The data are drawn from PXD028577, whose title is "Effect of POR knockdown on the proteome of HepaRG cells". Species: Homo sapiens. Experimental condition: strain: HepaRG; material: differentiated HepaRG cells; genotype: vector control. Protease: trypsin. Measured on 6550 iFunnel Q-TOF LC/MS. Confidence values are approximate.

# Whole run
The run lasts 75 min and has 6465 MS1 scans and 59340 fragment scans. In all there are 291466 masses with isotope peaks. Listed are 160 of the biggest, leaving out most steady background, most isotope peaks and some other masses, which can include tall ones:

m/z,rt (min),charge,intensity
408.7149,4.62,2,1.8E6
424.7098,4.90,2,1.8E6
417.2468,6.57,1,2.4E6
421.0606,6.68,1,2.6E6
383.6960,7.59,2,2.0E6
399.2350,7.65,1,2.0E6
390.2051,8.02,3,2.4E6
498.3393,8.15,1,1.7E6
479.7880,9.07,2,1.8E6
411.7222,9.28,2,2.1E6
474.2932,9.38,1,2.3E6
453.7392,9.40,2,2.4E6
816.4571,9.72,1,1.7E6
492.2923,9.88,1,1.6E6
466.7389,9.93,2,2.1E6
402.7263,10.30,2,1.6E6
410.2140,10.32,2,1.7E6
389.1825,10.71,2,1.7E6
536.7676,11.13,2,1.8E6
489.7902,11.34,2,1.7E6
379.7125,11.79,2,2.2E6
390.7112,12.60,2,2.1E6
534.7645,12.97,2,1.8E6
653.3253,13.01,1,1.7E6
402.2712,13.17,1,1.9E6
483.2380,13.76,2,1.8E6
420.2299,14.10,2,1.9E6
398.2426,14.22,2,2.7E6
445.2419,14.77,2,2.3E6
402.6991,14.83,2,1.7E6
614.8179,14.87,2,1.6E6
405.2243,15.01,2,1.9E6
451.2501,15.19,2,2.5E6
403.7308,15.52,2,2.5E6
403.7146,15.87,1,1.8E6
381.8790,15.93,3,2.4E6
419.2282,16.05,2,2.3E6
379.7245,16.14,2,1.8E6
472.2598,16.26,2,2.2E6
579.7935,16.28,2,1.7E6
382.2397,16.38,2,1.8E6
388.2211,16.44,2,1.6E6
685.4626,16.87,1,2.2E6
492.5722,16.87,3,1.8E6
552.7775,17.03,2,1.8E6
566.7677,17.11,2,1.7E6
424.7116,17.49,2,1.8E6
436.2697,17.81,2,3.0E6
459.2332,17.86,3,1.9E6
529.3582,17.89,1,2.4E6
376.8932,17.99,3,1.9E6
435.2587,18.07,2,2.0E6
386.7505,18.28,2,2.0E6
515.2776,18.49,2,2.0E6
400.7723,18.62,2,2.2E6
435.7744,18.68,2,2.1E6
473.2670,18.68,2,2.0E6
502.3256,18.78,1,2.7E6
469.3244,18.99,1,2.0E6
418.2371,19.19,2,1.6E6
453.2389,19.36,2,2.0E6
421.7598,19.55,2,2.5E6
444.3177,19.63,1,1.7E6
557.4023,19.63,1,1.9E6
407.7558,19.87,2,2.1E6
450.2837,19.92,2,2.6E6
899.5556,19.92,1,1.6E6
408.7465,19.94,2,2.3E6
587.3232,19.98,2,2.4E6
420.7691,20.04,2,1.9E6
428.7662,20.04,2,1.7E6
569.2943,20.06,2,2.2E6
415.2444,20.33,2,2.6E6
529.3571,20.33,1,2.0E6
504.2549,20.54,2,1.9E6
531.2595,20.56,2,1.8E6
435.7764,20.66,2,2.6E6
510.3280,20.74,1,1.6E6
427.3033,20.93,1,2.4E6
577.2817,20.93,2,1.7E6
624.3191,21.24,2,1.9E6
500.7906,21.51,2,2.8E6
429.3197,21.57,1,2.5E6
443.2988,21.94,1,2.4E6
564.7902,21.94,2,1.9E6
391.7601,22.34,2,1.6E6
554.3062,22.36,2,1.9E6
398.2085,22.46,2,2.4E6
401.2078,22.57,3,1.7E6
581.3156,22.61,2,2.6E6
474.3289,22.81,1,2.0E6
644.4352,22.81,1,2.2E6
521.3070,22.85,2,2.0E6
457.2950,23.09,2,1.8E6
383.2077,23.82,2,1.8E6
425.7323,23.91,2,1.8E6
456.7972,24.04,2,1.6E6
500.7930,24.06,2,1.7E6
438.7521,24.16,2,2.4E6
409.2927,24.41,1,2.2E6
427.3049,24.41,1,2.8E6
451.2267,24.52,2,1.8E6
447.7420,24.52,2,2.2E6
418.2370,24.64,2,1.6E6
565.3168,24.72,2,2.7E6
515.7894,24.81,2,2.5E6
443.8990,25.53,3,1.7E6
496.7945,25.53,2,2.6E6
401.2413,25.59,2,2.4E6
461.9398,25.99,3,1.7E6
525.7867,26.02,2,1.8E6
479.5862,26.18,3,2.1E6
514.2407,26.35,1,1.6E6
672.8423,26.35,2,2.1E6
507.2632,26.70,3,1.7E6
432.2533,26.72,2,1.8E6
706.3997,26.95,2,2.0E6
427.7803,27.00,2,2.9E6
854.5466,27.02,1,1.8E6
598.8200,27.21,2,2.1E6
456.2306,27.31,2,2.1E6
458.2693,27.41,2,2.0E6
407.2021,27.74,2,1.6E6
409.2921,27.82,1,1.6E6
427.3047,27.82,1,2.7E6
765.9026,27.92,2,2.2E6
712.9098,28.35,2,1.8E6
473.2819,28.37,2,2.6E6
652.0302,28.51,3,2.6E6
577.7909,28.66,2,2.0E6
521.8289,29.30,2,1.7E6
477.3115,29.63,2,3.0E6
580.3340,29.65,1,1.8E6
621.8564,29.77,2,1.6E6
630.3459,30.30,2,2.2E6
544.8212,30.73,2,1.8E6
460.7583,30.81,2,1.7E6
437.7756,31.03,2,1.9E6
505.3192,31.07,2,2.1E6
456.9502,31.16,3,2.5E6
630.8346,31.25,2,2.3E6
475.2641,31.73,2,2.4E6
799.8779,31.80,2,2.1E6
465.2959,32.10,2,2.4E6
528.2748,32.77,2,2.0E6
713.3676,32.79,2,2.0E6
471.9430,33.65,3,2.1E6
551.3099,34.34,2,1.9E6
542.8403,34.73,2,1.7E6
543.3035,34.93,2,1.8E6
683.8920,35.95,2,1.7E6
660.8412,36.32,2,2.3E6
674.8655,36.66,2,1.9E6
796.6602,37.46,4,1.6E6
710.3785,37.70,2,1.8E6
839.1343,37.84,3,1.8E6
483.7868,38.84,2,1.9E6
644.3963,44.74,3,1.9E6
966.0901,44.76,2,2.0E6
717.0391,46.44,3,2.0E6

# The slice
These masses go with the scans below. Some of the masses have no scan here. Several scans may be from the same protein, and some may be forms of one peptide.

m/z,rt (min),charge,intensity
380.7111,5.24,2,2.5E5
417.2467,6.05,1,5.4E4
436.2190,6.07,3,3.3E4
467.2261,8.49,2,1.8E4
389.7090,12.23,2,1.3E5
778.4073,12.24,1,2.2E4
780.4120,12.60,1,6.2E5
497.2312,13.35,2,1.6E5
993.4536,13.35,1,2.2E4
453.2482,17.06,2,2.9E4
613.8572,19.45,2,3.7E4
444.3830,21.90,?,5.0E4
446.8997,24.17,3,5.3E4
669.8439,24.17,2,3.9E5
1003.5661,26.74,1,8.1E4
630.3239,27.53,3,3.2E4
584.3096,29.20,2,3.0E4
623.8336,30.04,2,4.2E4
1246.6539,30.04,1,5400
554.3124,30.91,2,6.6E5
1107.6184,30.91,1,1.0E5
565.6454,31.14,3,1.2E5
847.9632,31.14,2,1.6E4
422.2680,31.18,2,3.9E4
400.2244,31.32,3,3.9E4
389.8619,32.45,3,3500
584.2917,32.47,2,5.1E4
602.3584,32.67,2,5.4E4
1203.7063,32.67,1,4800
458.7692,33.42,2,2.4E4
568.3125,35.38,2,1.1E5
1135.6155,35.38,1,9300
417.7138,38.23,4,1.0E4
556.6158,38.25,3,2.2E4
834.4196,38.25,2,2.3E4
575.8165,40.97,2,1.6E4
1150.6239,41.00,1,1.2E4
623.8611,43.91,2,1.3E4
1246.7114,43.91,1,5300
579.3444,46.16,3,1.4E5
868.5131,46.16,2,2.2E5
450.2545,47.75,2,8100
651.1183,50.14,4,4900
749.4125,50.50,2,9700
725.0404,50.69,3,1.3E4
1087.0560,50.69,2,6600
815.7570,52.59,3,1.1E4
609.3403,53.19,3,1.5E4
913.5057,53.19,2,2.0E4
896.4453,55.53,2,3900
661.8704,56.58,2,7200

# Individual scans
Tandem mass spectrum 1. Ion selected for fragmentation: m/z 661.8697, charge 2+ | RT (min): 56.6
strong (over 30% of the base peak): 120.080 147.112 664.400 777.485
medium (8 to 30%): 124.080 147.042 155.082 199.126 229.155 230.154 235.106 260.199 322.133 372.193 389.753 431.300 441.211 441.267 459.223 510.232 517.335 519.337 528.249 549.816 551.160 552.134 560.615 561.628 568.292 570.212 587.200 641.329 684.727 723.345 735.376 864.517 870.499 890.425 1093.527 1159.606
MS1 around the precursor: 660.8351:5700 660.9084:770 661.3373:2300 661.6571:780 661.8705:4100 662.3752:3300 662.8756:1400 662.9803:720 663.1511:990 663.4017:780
Fragment ions:
| m/z | ion |
|---|---|
| 147.11 | y1 +K |
| 260.20 | y2 +L |
| 517.34 | y5 +SGI |
| 664.40 | y6 +F |
| 777.49 | y7 +L |
| 864.52 | y8 +S |
| 549.82 | y10++ +FS |
| 372.19 | b3 +[-17.0265]-QLF |
| 459.22 | b4 +S |
| 441.21 | b4-H2O |
| 528.25 | b5-H2O |
| 641.33 | b6-H2O |
| 1159.61 | b11-NH3 |
| 235.11 | int. FS |
| 120.08 | imm. F |
Leading candidate: [-17.0265]-QLFSSLFSGILK
Est. probability: 99%

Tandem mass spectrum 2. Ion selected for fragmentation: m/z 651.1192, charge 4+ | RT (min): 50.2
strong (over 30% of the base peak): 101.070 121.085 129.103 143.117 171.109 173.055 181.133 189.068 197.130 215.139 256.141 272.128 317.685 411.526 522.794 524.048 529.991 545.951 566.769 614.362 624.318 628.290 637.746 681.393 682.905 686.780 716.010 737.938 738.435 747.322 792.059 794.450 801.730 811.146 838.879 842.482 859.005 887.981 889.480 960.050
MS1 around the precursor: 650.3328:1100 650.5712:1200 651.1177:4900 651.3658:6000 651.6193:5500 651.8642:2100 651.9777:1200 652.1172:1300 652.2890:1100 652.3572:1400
Fragment ions:
| m/z | ion |
|---|---|
| 681.39 | y13++ |
| 737.94 | y14++ +L |
| 529.99 | y15+++ +L |
| 859.01 | y16++ +E |
| 887.98 | b18++ |
| 129.10 | y1-H2O |
| 143.12 | a2 |
| 101.07 | imm. Q |
| 738.44 | y14++ 13C |
Leading candidate: AVLGMAAAAEELLGQHLVQGVISVPK
Est. probability: 60%

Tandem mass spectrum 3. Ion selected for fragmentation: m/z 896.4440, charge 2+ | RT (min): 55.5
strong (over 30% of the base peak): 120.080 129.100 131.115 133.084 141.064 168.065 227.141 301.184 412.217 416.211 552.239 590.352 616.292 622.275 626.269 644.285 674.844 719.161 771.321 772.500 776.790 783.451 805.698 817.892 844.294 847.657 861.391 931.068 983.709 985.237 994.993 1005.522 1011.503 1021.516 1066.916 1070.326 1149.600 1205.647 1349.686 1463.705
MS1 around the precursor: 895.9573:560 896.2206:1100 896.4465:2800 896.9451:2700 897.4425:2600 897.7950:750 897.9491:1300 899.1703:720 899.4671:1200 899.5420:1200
Fragment ions:
| m/z | ion |
|---|---|
| 674.84 | y11++ |
| 1463.71 | y12 +D |
| 644.29 | b7 |
| 141.06 | b2-H2O |
| 626.27 | b7-H2O |
| 616.29 | a7 |
Leading candidate: GTGLDEAMEWLVETLK
Est. probability: 60%

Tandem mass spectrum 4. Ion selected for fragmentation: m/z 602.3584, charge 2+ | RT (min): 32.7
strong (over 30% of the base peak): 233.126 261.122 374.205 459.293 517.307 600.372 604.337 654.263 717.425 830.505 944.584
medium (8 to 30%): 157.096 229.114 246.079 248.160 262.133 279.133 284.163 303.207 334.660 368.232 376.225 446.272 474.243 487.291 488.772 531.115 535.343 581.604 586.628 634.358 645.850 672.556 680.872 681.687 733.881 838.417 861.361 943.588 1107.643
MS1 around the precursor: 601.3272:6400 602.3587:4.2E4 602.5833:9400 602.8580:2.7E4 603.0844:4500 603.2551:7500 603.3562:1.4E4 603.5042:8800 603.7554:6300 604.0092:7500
Fragment ions:
| m/z | ion |
|---|---|
| 517.31 | y4 |
| 604.34 | y5 +S |
| 717.43 | y6 +I |
| 830.51 | y7 +L |
| 943.59 | y8 +L |
| 261.12 | b2 +PY |
| 374.21 | b3 +L |
| 487.29 | b4 +L |
| 600.37 | b5 +I |
| 233.13 | a2 |
| 459.29 | a4 |
Leading candidate: PYLLISTQIR
Est. probability: 99%

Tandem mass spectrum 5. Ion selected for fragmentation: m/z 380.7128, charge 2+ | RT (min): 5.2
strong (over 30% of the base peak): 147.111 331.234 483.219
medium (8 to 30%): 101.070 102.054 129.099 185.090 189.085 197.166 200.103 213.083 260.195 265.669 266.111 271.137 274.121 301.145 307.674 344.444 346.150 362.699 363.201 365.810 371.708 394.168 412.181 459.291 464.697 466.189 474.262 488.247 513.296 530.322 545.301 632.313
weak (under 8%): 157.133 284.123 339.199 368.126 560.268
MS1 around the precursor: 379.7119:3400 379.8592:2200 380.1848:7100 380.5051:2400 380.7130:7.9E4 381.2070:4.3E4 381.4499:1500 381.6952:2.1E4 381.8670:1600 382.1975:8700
Fragment ions:
| m/z | ion |
|---|---|
| 147.11 | y1 +K |
| 260.20 | y2 +L |
| 331.23 | y3 +A |
| 459.29 | y4 +Q |
| 530.32 | y5 +A |
| 265.67 | y5++ |
| 513.30 | y5-NH3 |
| 307.67 | y6-NH3++ |
| 213.08 | b2-H2O |
| 284.12 | b3-H2O |
| 412.18 | b4-H2O |
| 483.22 | b5-H2O |
| 102.05 | a1 |
| 371.71 | precursor-H2O++ |
| 200.10 | int. AQ |
| 271.14 | int. AQA |
| 101.07 | imm. Q |
Leading candidate: ETAQALK
Est. probability: 65%
Runners-up: ETAQAIK (confidence 30%)
The sequence fits with Ile and with Leu.

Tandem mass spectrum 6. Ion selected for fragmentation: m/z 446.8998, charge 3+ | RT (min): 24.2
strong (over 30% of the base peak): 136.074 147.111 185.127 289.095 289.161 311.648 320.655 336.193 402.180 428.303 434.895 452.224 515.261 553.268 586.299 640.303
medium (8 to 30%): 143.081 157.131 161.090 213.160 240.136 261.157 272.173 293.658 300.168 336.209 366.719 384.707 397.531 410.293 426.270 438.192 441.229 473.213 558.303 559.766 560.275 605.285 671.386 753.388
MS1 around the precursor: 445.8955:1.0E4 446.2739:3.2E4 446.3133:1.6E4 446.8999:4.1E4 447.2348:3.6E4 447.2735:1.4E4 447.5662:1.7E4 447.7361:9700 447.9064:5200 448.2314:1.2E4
Fragment ions:
| m/z | ion |
|---|---|
| 289.16 | y2 +NR |
| 452.22 | y3 +Y |
| 553.27 | y4 +T |
| 640.30 | y5 +S |
| 320.66 | y5++ |
| 753.39 | y6 +I |
| 441.23 | y8++ +GA |
| 185.13 | b2 +IA |
| 515.26 | b5 +IC[+57.0215]G |
| 586.30 | b6 +A |
| 311.65 | y5-H2O++ |
| 157.13 | a2 |
| 558.30 | a6 |
| 289.10 | int. C[+57.0215]GA |
| 402.18 | int. AIC[+57.0215]G |
| 136.07 | imm. Y |
Leading candidate: IAIC[+57.0215]GAISTYNR
Est. probability: 99%

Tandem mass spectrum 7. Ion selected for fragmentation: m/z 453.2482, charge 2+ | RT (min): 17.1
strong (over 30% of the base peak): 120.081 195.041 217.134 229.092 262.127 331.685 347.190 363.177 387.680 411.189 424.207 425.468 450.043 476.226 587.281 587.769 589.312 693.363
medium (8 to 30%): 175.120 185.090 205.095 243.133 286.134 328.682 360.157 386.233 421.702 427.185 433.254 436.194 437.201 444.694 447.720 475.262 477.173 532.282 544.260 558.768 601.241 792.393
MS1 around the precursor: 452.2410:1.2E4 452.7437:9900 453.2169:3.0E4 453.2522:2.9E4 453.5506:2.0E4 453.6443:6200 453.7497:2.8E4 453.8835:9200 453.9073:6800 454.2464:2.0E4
Fragment ions:
| m/z | ion |
|---|---|
| 175.12 | y1 +R |
| 433.25 | y3 +K[+43.0058]S |
| 792.39 | y6 +MDI |
| 360.16 | b3 +LMD |
| 217.13 | a2 |
Leading candidate: LMDIK[+43.0058]SR
Est. probability: 40%

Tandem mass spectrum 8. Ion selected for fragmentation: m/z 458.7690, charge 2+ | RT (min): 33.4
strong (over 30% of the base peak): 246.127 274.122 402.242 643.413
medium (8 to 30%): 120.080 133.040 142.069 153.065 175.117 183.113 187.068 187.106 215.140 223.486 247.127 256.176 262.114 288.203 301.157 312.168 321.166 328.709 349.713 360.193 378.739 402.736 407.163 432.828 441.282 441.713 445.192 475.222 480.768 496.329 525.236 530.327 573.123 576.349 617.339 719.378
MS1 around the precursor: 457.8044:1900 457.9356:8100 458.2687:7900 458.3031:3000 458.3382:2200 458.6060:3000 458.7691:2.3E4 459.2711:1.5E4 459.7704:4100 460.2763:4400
Fragment ions:
| m/z | ion |
|---|---|
| 175.12 | y1 +R |
| 288.20 | y2 +L |
| 530.33 | y4 +EI |
| 643.41 | y5 +L |
| 274.12 | b2 +C[+57.0215]L |
| 133.04 | a1 |
| 246.13 | a2 |
Leading candidate: C[+57.0215]LLEILR
Est. probability: 98%

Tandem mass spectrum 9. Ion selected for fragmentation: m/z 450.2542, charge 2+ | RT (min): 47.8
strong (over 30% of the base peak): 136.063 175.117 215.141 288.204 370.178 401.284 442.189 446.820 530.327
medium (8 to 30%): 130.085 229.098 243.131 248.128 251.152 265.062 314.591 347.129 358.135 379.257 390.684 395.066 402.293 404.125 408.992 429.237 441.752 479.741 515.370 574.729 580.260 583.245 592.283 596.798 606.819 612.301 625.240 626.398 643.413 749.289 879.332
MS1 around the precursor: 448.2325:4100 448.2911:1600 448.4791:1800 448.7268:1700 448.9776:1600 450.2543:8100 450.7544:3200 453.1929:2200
Against scan 8, this peptide measures about 17.03 Da lighter. The peaks in common include that scan's y1, y2, y4 and y5.
Fragment ions:
| m/z | ion |
|---|---|
| 175.12 | y1 +R |
| 288.20 | y2 +L |
| 401.28 | y3 +I |
| 530.33 | y4 +E |
| 643.41 | y5 +L |
| 370.18 | b3 +C[+39.9949]LL |
| 612.30 | b5 +EI |
| 229.10 | a2 |
Leading candidate: C[+39.9949]LLEILR
Est. probability: 75%

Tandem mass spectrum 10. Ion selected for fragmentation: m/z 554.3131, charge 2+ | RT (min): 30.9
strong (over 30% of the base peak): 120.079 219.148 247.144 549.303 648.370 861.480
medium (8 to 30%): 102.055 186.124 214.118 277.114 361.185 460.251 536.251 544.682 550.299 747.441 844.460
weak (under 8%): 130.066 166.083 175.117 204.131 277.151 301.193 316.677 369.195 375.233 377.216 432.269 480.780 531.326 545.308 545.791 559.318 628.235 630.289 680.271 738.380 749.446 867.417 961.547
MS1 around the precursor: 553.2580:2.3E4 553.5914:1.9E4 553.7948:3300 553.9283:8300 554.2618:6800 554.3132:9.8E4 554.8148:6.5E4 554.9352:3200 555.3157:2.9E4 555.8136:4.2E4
Fragment ions:
| m/z | ion |
|---|---|
| 204.13 | y2 +GK |
| 549.30 | y5 +PTF |
| 648.37 | y6 +V |
| 747.44 | y7 +V |
| 861.48 | y8 +N |
| 480.78 | y9++ +V |
| 247.14 | b2 +FV |
| 361.19 | b3 +N |
| 460.25 | b4 +V |
| 559.32 | b5 +V |
| 186.12 | y2-H2O |
| 844.46 | y8-NH3 |
| 219.15 | a2 |
| 531.33 | a5 |
| 545.31 | precursor-H2O++ |
| 545.79 | precursor-NH3++ |
| 214.12 | int. VN |
| 120.08 | imm. F |
Leading candidate: FVNVVPTFGK
Est. probability: 99%

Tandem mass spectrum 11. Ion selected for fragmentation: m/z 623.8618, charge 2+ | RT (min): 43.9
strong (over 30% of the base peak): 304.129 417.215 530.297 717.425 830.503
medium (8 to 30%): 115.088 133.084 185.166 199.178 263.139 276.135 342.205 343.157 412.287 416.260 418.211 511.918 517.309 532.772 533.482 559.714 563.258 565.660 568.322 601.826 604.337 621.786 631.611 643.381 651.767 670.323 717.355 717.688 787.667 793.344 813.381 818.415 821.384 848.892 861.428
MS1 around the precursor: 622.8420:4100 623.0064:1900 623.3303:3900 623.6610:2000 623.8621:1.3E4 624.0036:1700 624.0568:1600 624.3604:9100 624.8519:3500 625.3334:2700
Compared with scan 4, this peptide measures about 43.01 Da heavier. The peaks in common include scan 4's y4, y5, y6 and y7. Shifted by that mass: scan 4's b2 to 304.13, b3 to 417.22, b4 to 530.30, b5 to 643.38.
Fragment ions:
| m/z | ion |
|---|---|
| 416.26 | y3 +QIR |
| 517.31 | y4 +T |
| 604.34 | y5 +S |
| 717.43 | y6 +I |
| 830.50 | y7 +L |
| 304.13 | b2 +[+43.0058]-PY |
| 417.22 | b3 +L |
| 530.30 | b4 +L |
| 643.38 | b5 +I |
| 276.14 | a2 |
Leading candidate: [+43.0058]-PYLLISTQIR
Est. probability: 90%

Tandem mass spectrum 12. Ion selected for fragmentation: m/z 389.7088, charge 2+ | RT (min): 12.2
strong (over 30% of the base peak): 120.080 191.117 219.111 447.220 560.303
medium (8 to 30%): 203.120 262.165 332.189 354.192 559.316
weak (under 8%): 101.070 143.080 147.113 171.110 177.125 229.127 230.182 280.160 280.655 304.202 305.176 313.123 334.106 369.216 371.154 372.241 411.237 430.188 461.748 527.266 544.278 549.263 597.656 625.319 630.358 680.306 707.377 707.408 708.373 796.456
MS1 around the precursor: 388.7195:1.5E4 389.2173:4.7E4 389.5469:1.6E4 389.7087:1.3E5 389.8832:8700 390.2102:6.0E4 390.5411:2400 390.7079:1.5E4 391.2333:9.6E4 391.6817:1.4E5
Fragment ions:
| m/z | ion |
|---|---|
| 147.11 | y1 +K |
| 332.19 | y3 +QG |
| 560.30 | y5 +ID |
| 280.66 | y5++ |
| 707.38 | y6 +F |
| 354.19 | y6++ |
| 219.11 | b2 +AF |
| 447.22 | b4 +ID |
| 430.19 | y4-NH3 |
| 191.12 | a2 |
| 304.20 | a3 |
| 101.07 | imm. Q |
| 120.08 | imm. F |
Leading candidate: AFIDQGK
Est. probability: 90%

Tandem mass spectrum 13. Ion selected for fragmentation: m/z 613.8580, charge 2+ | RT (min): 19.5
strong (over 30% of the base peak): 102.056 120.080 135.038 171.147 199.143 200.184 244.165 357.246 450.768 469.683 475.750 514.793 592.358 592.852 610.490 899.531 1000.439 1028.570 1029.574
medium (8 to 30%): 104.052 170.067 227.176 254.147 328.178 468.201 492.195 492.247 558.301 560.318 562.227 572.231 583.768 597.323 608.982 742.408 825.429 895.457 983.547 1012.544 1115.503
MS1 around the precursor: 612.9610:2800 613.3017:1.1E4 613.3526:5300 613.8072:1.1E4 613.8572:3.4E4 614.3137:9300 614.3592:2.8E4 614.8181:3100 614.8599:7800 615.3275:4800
Fragment ions:
| m/z | ion |
|---|---|
| 244.17 | y2 +PK |
| 357.25 | y3 +L |
| 899.53 | y8 |
| 1028.57 | y9 +E |
| 514.79 | y9++ |
| 199.14 | b2 +VV |
| 983.55 | b9 |
| 171.15 | a2 |
| 102.06 | imm. E |
| 1029.57 | y9 13C |
Leading candidate: VVESK[+43.0058]NVALPK
Est. probability: 40%

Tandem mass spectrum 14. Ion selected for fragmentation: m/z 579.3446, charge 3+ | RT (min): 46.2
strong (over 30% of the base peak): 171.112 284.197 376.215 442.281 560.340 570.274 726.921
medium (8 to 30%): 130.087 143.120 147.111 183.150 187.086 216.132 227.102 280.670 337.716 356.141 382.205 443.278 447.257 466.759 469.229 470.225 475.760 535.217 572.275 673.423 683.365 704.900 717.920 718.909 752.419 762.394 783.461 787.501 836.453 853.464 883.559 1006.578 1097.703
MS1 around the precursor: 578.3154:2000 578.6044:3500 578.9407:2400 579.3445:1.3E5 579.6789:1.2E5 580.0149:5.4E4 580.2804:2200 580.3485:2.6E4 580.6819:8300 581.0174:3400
Fragment ions:
| m/z | ion |
|---|---|
| 147.11 | y1 +K |
| 376.22 | y3 +TQ |
| 447.26 | y4 +A |
| 560.34 | y5 +L |
| 280.67 | y5++ |
| 673.42 | y6 +I |
| 883.56 | y8 +PL |
| 442.28 | y8++ |
| 1097.70 | y10 +LT |
| 726.92 | y13++ +PEE |
| 783.46 | y14++ +L |
| 171.11 | b2 +GL |
| 284.20 | b3 +L |
| 752.42 | b7 |
| 853.46 | b8 +T |
| 130.09 | y1-NH3 |
| 717.92 | y13-H2O++ |
| 143.12 | a2 |
| 227.10 | int. PE |
| 469.23 | int. LPEE |
| 570.27 | int. PEELT |
Leading candidate: GLLPEELTPLILATQK
Est. probability: 99%

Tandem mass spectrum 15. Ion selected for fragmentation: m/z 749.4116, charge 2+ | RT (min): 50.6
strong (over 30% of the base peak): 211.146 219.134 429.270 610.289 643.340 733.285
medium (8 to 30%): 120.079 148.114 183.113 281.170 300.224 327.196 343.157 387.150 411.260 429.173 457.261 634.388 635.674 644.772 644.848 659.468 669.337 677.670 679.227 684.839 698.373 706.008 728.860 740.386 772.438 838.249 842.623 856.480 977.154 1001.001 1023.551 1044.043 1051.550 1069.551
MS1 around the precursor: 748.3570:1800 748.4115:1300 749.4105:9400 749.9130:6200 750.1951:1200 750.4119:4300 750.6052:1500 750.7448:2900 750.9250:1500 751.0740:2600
Fragment ions:
| m/z | ion |
|---|---|
| 219.13 | y2 +SL |
| 429.27 | y4 +PL |
| 457.26 | b4 |
| 643.34 | b5 +W |
| 740.39 | b6 +P |
| 1069.55 | b9 +DTI |
| 411.26 | y4-H2O |
| 1023.55 | y9-H2O |
| 1051.55 | b9-H2O |
| 300.22 | a3 |
Leading candidate: LLTEWPDTIPLSL
Est. probability: 75%

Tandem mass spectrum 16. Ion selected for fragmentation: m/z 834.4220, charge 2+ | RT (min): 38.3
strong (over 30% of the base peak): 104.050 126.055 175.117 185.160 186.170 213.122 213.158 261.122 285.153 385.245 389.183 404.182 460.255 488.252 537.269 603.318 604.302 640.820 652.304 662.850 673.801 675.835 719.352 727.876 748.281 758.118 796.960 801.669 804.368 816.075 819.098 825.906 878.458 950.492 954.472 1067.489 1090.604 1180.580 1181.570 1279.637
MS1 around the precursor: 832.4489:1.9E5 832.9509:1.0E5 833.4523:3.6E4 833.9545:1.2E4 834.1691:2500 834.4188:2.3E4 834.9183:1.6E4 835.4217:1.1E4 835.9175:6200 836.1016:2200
Fragment ions:
| m/z | ion |
|---|---|
| 175.12 | y1 +R |
| 537.27 | y4 +QSF |
| 652.30 | y5 +D |
| 1067.49 | y9 |
| 1180.58 | y10 +L |
| 1279.64 | y11 +V |
| 675.84 | y12++ +A |
| 719.35 | y13++ +S |
| 389.18 | b4 |
| 488.25 | b5 +V |
| 460.26 | a5 |
| 825.91 | precursor-NH3++ |
| 285.15 | int. LNG |
| 104.05 | imm. M |
Leading candidate: MVSAVLNGMLDQSFR
Est. probability: 90%

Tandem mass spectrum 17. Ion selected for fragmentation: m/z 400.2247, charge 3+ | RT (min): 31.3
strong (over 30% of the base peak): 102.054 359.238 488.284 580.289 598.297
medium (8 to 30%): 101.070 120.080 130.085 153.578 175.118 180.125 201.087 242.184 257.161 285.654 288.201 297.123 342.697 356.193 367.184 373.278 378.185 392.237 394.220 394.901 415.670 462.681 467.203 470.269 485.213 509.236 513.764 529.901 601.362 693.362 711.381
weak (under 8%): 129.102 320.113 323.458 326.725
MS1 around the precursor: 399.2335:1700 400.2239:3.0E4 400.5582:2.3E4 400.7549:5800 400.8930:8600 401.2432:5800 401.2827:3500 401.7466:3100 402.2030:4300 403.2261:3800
Fragment ions:
| m/z | ion |
|---|---|
| 175.12 | y1 +R |
| 288.20 | y2 +L |
| 359.24 | y3 +A |
| 180.13 | y3++ |
| 488.28 | y4 +E |
| 601.36 | y5 +L |
| 201.09 | b2 +EA |
| 485.21 | b4 +HF |
| 598.30 | b5 +L |
| 711.38 | b6 +L |
| 356.19 | b6++ |
| 470.27 | y4-H2O |
| 467.20 | b4-H2O |
| 580.29 | b5-H2O |
| 693.36 | b6-H2O |
| 102.05 | a1 |
| 394.22 | precursor-H2O+++ |
| 120.08 | imm. F |
Leading candidate: EAHFLLEALR
Est. probability: 99%

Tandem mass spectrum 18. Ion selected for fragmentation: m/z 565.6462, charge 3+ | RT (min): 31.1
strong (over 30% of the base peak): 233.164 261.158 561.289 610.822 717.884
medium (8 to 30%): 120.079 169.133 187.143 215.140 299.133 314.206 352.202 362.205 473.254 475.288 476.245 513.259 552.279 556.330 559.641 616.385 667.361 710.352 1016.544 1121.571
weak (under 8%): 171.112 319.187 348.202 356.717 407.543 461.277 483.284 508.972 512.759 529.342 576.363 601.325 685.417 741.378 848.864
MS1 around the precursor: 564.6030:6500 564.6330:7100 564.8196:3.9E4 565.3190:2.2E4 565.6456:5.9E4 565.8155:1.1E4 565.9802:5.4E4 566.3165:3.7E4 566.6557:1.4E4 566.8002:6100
Fragment ions:
| m/z | ion |
|---|---|
| 476.25 | y4 |
| 710.35 | y6 +PH |
| 512.76 | y9++ +SNL |
| 1121.57 | y10 +P |
| 561.29 | y10++ |
| 610.82 | y11++ +V |
| 667.36 | y12++ +L |
| 717.88 | y13++ +T |
| 261.16 | b2 +FI |
| 362.21 | b3 +T |
| 475.29 | b4 +L |
| 552.28 | y10-H2O++ |
| 233.16 | a2 |
| 559.64 | precursor-H2O+++ |
| 299.13 | int. PSN |
| 314.21 | int. TLV |
| 348.20 | int. LPH |
| 120.08 | imm. F |
| 513.26 | y9++ 13C |
Leading candidate: FITLVPSNLPHEATR
Est. probability: 99%

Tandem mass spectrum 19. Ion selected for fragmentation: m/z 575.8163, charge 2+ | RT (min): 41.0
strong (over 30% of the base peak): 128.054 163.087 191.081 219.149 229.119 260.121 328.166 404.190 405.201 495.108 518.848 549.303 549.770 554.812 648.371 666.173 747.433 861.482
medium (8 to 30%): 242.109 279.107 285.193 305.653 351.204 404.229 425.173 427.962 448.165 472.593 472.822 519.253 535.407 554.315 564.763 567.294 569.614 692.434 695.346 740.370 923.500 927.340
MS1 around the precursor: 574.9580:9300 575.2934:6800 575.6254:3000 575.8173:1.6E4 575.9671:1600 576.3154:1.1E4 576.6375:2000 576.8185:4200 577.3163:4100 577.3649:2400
Compared with scan 10, the neutral mass is about 43.01 Da heavier. Recurring here: that scan's y5, y6, y7 and y8. Shifted by that mass: scan 10's b3 to 404.19.
Fragment ions:
| m/z | ion |
|---|---|
| 351.20 | y3 +FGK |
| 549.30 | y5 +PT |
| 648.37 | y6 +V |
| 747.43 | y7 +V |
| 861.48 | y8 +N |
| 191.08 | b1 +[+43.0058]-F |
| 404.19 | b3 +VN |
| 163.09 | a1 |
Leading candidate: [+43.0058]-FVNVVPTFGK
Est. probability: 90%

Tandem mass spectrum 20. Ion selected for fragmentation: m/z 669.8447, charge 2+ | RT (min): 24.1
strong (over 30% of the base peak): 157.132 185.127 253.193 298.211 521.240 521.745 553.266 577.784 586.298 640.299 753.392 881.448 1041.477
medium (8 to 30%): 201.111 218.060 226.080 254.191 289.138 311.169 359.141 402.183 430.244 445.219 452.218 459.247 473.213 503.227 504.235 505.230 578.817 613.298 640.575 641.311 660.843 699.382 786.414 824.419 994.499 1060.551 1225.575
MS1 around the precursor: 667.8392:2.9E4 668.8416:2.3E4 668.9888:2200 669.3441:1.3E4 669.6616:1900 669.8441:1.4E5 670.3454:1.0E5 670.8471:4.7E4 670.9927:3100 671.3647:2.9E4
The same neutral mass as scan 6, at another charge and at about the same time. Shared peaks include that scan's b2, b6, y3, y4, y5 and y6.
Fragment ions:
| m/z | ion |
|---|---|
| 452.22 | y3 +YNR |
| 553.27 | y4 +T |
| 640.30 | y5 +S |
| 753.39 | y6 +I |
| 824.42 | y7 +A |
| 881.45 | y8 +G |
| 1041.48 | y9 +C[+57.0215] |
| 521.24 | y9++ |
| 577.78 | y10++ +I |
| 1225.58 | y11 +A |
| 613.30 | y11++ |
| 185.13 | b2 +IA |
| 298.21 | b3 +I |
| 586.30 | b6 +C[+57.0215]GA |
| 699.38 | b7 +I |
| 786.41 | b8 +S |
| 157.13 | a2 |
| 660.84 | precursor-H2O++ |
| 218.06 | int. C[+57.0215]G |
| 521.75 | y9++ 13C |
Leading candidate: IAIC[+57.0215]GAISTYNR
Est. probability: 99%

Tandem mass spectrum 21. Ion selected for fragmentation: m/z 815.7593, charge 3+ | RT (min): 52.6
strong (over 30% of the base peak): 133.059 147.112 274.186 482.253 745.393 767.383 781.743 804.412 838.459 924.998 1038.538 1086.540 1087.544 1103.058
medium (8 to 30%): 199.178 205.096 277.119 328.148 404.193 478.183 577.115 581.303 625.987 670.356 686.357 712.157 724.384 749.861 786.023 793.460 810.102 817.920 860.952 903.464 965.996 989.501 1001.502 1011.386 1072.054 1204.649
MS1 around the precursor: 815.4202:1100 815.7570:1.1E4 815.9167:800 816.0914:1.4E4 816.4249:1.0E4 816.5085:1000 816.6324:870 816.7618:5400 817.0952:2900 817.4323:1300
Fragment ions: -
Leading candidate: none found

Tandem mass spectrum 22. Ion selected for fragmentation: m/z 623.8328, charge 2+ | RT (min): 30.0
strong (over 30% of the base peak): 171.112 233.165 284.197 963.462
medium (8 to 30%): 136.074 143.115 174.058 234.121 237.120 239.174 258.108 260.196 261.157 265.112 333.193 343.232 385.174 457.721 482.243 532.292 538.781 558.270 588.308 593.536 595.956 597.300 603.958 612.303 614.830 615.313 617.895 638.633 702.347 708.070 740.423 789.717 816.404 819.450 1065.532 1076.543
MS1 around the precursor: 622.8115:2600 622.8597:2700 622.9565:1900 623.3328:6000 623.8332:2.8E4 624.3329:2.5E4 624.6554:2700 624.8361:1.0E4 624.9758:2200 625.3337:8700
Fragment ions:
| m/z | ion |
|---|---|
| 333.19 | y2 +WK |
| 588.31 | y5 +GPT |
| 702.35 | y6 +N |
| 816.40 | y7 +N |
| 963.46 | y8 +F |
| 482.24 | y8++ |
| 1076.54 | y9 +I |
| 538.78 | y9++ |
| 171.11 | b2 +GI |
| 284.20 | b3 +I |
| 614.83 | precursor-H2O++ |
| 615.31 | precursor-NH3++ |
| 233.17 | int. IF-CO |
| 261.16 | int. IF |
Leading candidate: GIIFNNGPTWK
Est. probability: 99%

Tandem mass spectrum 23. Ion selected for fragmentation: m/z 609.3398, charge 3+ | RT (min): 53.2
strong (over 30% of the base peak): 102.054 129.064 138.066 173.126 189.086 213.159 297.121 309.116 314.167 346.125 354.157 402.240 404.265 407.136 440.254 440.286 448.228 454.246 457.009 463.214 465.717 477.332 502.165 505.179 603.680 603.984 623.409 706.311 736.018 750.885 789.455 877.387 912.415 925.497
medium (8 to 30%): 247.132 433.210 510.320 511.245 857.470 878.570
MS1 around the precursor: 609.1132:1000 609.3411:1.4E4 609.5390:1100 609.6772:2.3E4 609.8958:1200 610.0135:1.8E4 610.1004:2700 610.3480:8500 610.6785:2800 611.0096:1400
Fragment ions:
| m/z | ion |
|---|---|
| 448.23 | y3 +SWR |
| 706.31 | y5 +EE |
| 750.89 | y13++ |
| 213.16 | b2 +LV |
| 510.32 | b5 +LPS |
| 623.41 | b6 +L |
| 878.57 | b9 +LAA |
| 465.72 | y7-H2O++ |
| 346.13 | int. EES |
| 102.05 | imm. E |
Leading candidate: LVLPSLLAALEEESWR
Est. probability: 90%

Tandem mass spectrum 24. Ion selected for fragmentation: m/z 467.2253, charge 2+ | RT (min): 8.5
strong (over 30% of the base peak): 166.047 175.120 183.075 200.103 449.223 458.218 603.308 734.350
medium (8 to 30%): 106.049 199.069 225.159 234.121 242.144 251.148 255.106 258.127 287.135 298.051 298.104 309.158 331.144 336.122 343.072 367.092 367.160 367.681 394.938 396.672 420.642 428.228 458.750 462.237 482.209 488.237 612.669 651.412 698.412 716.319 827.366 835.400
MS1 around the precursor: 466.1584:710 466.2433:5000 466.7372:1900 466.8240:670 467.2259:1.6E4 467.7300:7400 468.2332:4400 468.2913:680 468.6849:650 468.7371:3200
Fragment ions:
| m/z | ion |
|---|---|
| 175.12 | y1 +R |
| 603.31 | y5 |
| 734.35 | y6 +M |
| 367.68 | y6++ |
| 200.10 | b2 +AQ |
| 331.14 | b3 +M |
| 287.14 | y2-NH3 |
| 183.08 | b2-NH3 |
| 458.22 | precursor-H2O++ |
Leading candidate: AQMPTTER
Est. probability: 40%

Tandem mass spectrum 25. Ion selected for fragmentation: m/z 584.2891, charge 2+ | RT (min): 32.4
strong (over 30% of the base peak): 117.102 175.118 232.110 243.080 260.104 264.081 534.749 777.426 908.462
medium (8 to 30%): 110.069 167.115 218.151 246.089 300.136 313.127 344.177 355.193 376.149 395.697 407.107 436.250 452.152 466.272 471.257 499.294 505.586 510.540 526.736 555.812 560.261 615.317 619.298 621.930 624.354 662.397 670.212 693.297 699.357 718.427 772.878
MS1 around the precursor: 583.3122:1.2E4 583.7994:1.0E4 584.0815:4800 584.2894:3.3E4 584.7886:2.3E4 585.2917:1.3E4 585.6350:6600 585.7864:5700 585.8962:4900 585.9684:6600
Fragment ions:
| m/z | ion |
|---|---|
| 175.12 | y1 +R |
| 662.40 | y5 |
| 777.43 | y6 +D |
| 908.46 | y7 +M |
| 534.75 | y8++ +C[+57.0215] |
| 260.10 | b2 +VC[+57.0215] |
| 232.11 | a2 |
Leading candidate: VC[+57.0215]MDFNIIR
Est. probability: 99%

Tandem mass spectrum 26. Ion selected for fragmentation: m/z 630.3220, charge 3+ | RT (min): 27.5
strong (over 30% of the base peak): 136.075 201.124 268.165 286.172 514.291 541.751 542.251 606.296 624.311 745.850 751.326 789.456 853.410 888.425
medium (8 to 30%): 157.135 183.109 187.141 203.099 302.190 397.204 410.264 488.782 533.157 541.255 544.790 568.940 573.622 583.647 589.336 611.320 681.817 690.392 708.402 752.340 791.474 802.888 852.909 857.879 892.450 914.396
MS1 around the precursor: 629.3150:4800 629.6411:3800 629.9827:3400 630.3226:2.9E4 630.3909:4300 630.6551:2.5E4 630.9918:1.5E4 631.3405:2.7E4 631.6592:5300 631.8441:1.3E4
Fragment ions:
| m/z | ion |
|---|---|
| 681.82 | y12++ |
| 745.85 | y14++ +GA |
| 852.91 | y16++ +TL |
| 568.94 | y16+++ |
| 888.43 | y17++ +A |
| 286.17 | b3 +LAT |
| 268.17 | b3-H2O |
| 157.14 | a2 |
| 624.31 | precursor-H2O+++ |
| 853.41 | y16++ 13C |
Leading candidate: LATLGALETEGTDGHTFR
Est. probability: 90%

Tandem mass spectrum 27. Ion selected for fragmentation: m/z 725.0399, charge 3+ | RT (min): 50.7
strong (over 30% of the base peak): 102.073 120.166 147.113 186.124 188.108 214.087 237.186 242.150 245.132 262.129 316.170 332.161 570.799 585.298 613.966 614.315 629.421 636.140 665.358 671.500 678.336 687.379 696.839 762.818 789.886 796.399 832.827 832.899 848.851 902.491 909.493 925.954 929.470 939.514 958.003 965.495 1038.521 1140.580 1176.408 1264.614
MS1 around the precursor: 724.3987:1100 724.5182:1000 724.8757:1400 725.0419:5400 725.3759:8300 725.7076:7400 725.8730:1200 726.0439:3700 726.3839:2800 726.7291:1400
Fragment ions:
| m/z | ion |
|---|---|
| 147.11 | y1 +K |
| 665.36 | y5 |
| 796.40 | y6 +M |
| 909.49 | y7 +L |
| 1038.52 | y8 +E |
| 929.47 | y15++ |
| 245.13 | b2 +LM |
| 316.17 | b3 +A |
| 1264.61 | b11 |
| 332.16 | int. APY |
Leading candidate: LMAPYTPFLTELMYQNLK
Est. probability: 90%

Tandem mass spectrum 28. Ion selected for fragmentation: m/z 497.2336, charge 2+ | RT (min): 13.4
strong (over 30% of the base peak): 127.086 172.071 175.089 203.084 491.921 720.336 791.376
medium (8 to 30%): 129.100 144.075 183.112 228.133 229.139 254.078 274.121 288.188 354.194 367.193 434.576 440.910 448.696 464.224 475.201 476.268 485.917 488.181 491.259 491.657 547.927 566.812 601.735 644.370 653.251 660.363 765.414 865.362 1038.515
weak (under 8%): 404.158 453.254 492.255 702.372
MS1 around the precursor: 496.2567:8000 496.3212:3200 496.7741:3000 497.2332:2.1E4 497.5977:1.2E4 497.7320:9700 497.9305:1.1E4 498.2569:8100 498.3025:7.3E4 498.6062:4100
Fragment ions:
| m/z | ion |
|---|---|
| 476.27 | y4 |
| 720.34 | y6 +DE |
| 791.38 | y7 +A |
| 203.08 | b2 +AM |
| 274.12 | b3 +A |
| 175.09 | a2 |
Leading candidate: AMADELSEK
Est. probability: 90%

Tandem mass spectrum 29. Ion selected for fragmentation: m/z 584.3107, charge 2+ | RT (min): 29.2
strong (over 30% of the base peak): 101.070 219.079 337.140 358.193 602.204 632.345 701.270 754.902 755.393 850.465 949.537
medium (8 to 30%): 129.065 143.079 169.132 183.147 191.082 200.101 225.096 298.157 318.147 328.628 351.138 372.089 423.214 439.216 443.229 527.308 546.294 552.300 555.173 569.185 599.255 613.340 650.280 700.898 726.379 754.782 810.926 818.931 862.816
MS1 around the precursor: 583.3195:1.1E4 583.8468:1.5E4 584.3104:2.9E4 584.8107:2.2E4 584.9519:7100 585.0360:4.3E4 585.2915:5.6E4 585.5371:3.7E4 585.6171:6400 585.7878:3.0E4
Fragment ions:
| m/z | ion |
|---|---|
| 439.22 | y3 +YEK |
| 552.30 | y4 +L |
| 850.47 | y7 +ANL |
| 949.54 | y8 +V |
| 219.08 | b2 +SM |
| 318.15 | b3 +V |
| 191.08 | a2 |
Leading candidate: SMVANLLYEK
Est. probability: 50%

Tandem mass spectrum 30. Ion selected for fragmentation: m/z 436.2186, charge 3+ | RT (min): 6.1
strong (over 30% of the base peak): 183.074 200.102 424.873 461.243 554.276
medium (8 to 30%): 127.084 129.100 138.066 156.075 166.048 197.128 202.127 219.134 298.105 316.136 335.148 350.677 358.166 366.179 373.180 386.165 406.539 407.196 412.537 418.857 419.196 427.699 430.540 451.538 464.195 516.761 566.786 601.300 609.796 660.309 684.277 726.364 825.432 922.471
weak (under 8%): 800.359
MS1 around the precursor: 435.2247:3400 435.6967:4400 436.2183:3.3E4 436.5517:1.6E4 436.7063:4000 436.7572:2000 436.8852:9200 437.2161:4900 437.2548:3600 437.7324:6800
Fragment ions:
| m/z | ion |
|---|---|
| 461.24 | y9++ |
| 554.28 | y11++ +GE |
| 412.54 | y12+++ +Q |
| 200.10 | b2 +AQ |
| 386.17 | b4 +GE |
| 516.76 | y10-H2O++ |
| 609.80 | y12-NH3++ |
| 183.07 | b2-NH3 |
| 430.54 | precursor-NH3+++ |
| 197.13 | int. PV |
Leading candidate: AQGEPVAGHESPK
Est. probability: 60%

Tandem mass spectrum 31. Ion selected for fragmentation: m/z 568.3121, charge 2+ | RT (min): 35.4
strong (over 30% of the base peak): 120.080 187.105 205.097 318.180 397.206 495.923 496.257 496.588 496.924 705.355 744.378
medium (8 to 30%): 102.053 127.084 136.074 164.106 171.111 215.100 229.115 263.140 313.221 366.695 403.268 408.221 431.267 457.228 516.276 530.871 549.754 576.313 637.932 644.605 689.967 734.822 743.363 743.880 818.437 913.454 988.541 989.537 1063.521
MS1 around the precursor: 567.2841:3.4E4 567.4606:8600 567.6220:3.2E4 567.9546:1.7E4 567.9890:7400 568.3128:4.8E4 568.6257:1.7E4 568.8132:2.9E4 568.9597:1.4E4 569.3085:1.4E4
Fragment ions:
| m/z | ion |
|---|---|
| 576.31 | y5 |
| 705.36 | y6 +E |
| 818.44 | y7 +L |
| 988.54 | y9 +GL |
| 205.10 | b2 +FG |
| 318.18 | b3 +L |
| 431.27 | b4 +L |
| 403.27 | a4 |
| 102.05 | imm. E |
| 120.08 | imm. F |
Leading candidate: FGLLEIC[+57.0215]GVK
Est. probability: 99%

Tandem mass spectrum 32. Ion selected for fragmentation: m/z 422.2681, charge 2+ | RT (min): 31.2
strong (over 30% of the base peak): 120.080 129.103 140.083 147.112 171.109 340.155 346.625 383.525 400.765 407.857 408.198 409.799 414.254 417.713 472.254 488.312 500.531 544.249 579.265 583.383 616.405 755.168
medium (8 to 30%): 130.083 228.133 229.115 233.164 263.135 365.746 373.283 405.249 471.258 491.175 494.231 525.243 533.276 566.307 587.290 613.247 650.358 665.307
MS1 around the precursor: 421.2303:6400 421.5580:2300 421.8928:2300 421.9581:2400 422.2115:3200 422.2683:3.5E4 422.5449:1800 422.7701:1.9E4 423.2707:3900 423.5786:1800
Fragment ions:
| m/z | ion |
|---|---|
| 147.11 | y1 +K |
| 373.28 | y3 +LL |
| 488.31 | y4 +D |
| 616.41 | y5 +K |
| 228.13 | b2 +[+43.0058]-AL |
| 471.26 | b4 +KD |
| 129.10 | y1-H2O |
Leading candidate: [+43.0058]-ALKDLLK
Est. probability: 70%

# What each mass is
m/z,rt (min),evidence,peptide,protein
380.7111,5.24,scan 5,ETAQALK (I or L uncertain),TLN2 (or a close relative)
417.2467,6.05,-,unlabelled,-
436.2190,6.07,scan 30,AQGEPVAGHESPK (uncertain),"SEC31A, if the peptide is right"
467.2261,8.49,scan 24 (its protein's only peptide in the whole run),AQMPTTER (only a guess),"CASP1, if the peptide is right (rests on one peptide)"
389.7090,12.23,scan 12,AFIDQGK,AK3
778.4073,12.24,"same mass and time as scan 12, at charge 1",AFIDQGK,AK3
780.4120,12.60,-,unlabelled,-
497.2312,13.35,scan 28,AMADELSEK,CAV1
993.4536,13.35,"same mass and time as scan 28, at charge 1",AMADELSEK,CAV1
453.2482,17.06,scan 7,LMDIK[+43.0058]SR (only a guess),"KRT19 (or a close relative), if the peptide is right"
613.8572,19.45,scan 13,VVESK[+43.0058]NVALPK (only a guess),"PTGR1, if the peptide is right"
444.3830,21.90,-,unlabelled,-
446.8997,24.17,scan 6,IAIC[+57.0215]GAISTYNR,PTGR1
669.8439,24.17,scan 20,IAIC[+57.0215]GAISTYNR,PTGR1
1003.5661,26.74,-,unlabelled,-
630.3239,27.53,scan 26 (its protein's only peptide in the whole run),LATLGALETEGTDGHTFR,ENTPD5 (rests on one peptide)
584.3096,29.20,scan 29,SMVANLLYEK (uncertain),"PSMB3, if the peptide is right"
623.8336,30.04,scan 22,GIIFNNGPTWK,CYP2E1
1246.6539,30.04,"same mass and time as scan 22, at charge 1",GIIFNNGPTWK,CYP2E1
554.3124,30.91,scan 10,FVNVVPTFGK,FAU
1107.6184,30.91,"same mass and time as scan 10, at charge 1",FVNVVPTFGK,FAU
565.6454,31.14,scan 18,FITLVPSNLPHEATR,CYP2E1
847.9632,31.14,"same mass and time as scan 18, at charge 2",FITLVPSNLPHEATR,CYP2E1
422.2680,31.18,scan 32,[+43.0058]-ALKDLLK (uncertain),"PTGR1 (or a close relative), if the peptide is right"
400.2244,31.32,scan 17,EAHFLLEALR,CYP2E1
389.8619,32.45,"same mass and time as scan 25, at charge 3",VC[+57.0215]MDFNIIR,IARS1
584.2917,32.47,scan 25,VC[+57.0215]MDFNIIR,IARS1
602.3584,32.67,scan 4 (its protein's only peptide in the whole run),PYLLISTQIR,GCHFR (rests on one peptide)
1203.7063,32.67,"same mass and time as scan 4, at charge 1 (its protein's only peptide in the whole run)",PYLLISTQIR,GCHFR (rests on one peptide)
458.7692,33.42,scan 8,C[+57.0215]LLEILR,GCKR
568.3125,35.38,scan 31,FGLLEIC[+57.0215]GVK,PTGR1
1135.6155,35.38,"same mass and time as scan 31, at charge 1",FGLLEIC[+57.0215]GVK,PTGR1
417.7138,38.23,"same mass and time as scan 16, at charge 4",MVSAVLNGMLDQSFR,PRKDC
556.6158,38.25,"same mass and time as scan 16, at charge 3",MVSAVLNGMLDQSFR,PRKDC
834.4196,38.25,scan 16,MVSAVLNGMLDQSFR,PRKDC
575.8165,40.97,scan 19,[+43.0058]-FVNVVPTFGK,FAU
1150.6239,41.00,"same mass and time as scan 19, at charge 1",[+43.0058]-FVNVVPTFGK,FAU
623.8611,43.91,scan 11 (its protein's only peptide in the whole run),[+43.0058]-PYLLISTQIR,GCHFR (rests on one peptide)
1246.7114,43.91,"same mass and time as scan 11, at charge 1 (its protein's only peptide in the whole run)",[+43.0058]-PYLLISTQIR,GCHFR (rests on one peptide)
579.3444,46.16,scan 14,GLLPEELTPLILATQK,ETFA
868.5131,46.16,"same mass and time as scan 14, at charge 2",GLLPEELTPLILATQK,ETFA
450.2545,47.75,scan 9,C[+39.9949]LLEILR (uncertain),"GCKR, if the peptide is right"
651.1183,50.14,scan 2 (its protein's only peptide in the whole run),AVLGMAAAAEELLGQHLVQGVISVPK (uncertain),"GLYCTK, if the peptide is right (rests on one peptide)"
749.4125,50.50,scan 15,LLTEWPDTIPLSL (uncertain),"PTGR1, if the peptide is right"
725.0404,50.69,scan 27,LMAPYTPFLTELMYQNLK,IARS1
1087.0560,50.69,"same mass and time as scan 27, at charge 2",LMAPYTPFLTELMYQNLK,IARS1
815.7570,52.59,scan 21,unlabelled,-
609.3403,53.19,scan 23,LVLPSLLAALEEESWR,GCN1
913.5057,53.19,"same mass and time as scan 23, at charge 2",LVLPSLLAALEEESWR,GCN1
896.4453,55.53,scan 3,GTGLDEAMEWLVETLK (uncertain),"ARL1, if the peptide is right"
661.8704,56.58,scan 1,[-17.0265]-QLFSSLFSGILK,PRKDC

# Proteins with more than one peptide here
- Scans 1 and 16: 2 peptides of DNA-dependent protein kinase catalytic subunit (PRKDC, P78527). These scans cover residues 1592-1606 and 2807-2818 of its 4128 residues.
- Scans 6, 20 and 31: 2 peptides of Prostaglandin reductase 1 (PTGR1, Q14914). These scans cover residues 131-140 and 236-247 of its 329 residues. Scans 13, 15 and 32 may belong here too.
- Scans 17, 18 and 22: 3 peptides of Cytochrome P450 2E1 (CYP2E1, P05181). These scans cover residues 113-123, 150-159 and 360-374 of its 493 residues.
- Scans 25 and 27: 2 peptides of Isoleucine--tRNA ligase, cytoplasmic (IARS1, P41252). These scans cover residues 335-343 and 768-785 of its 1262 residues.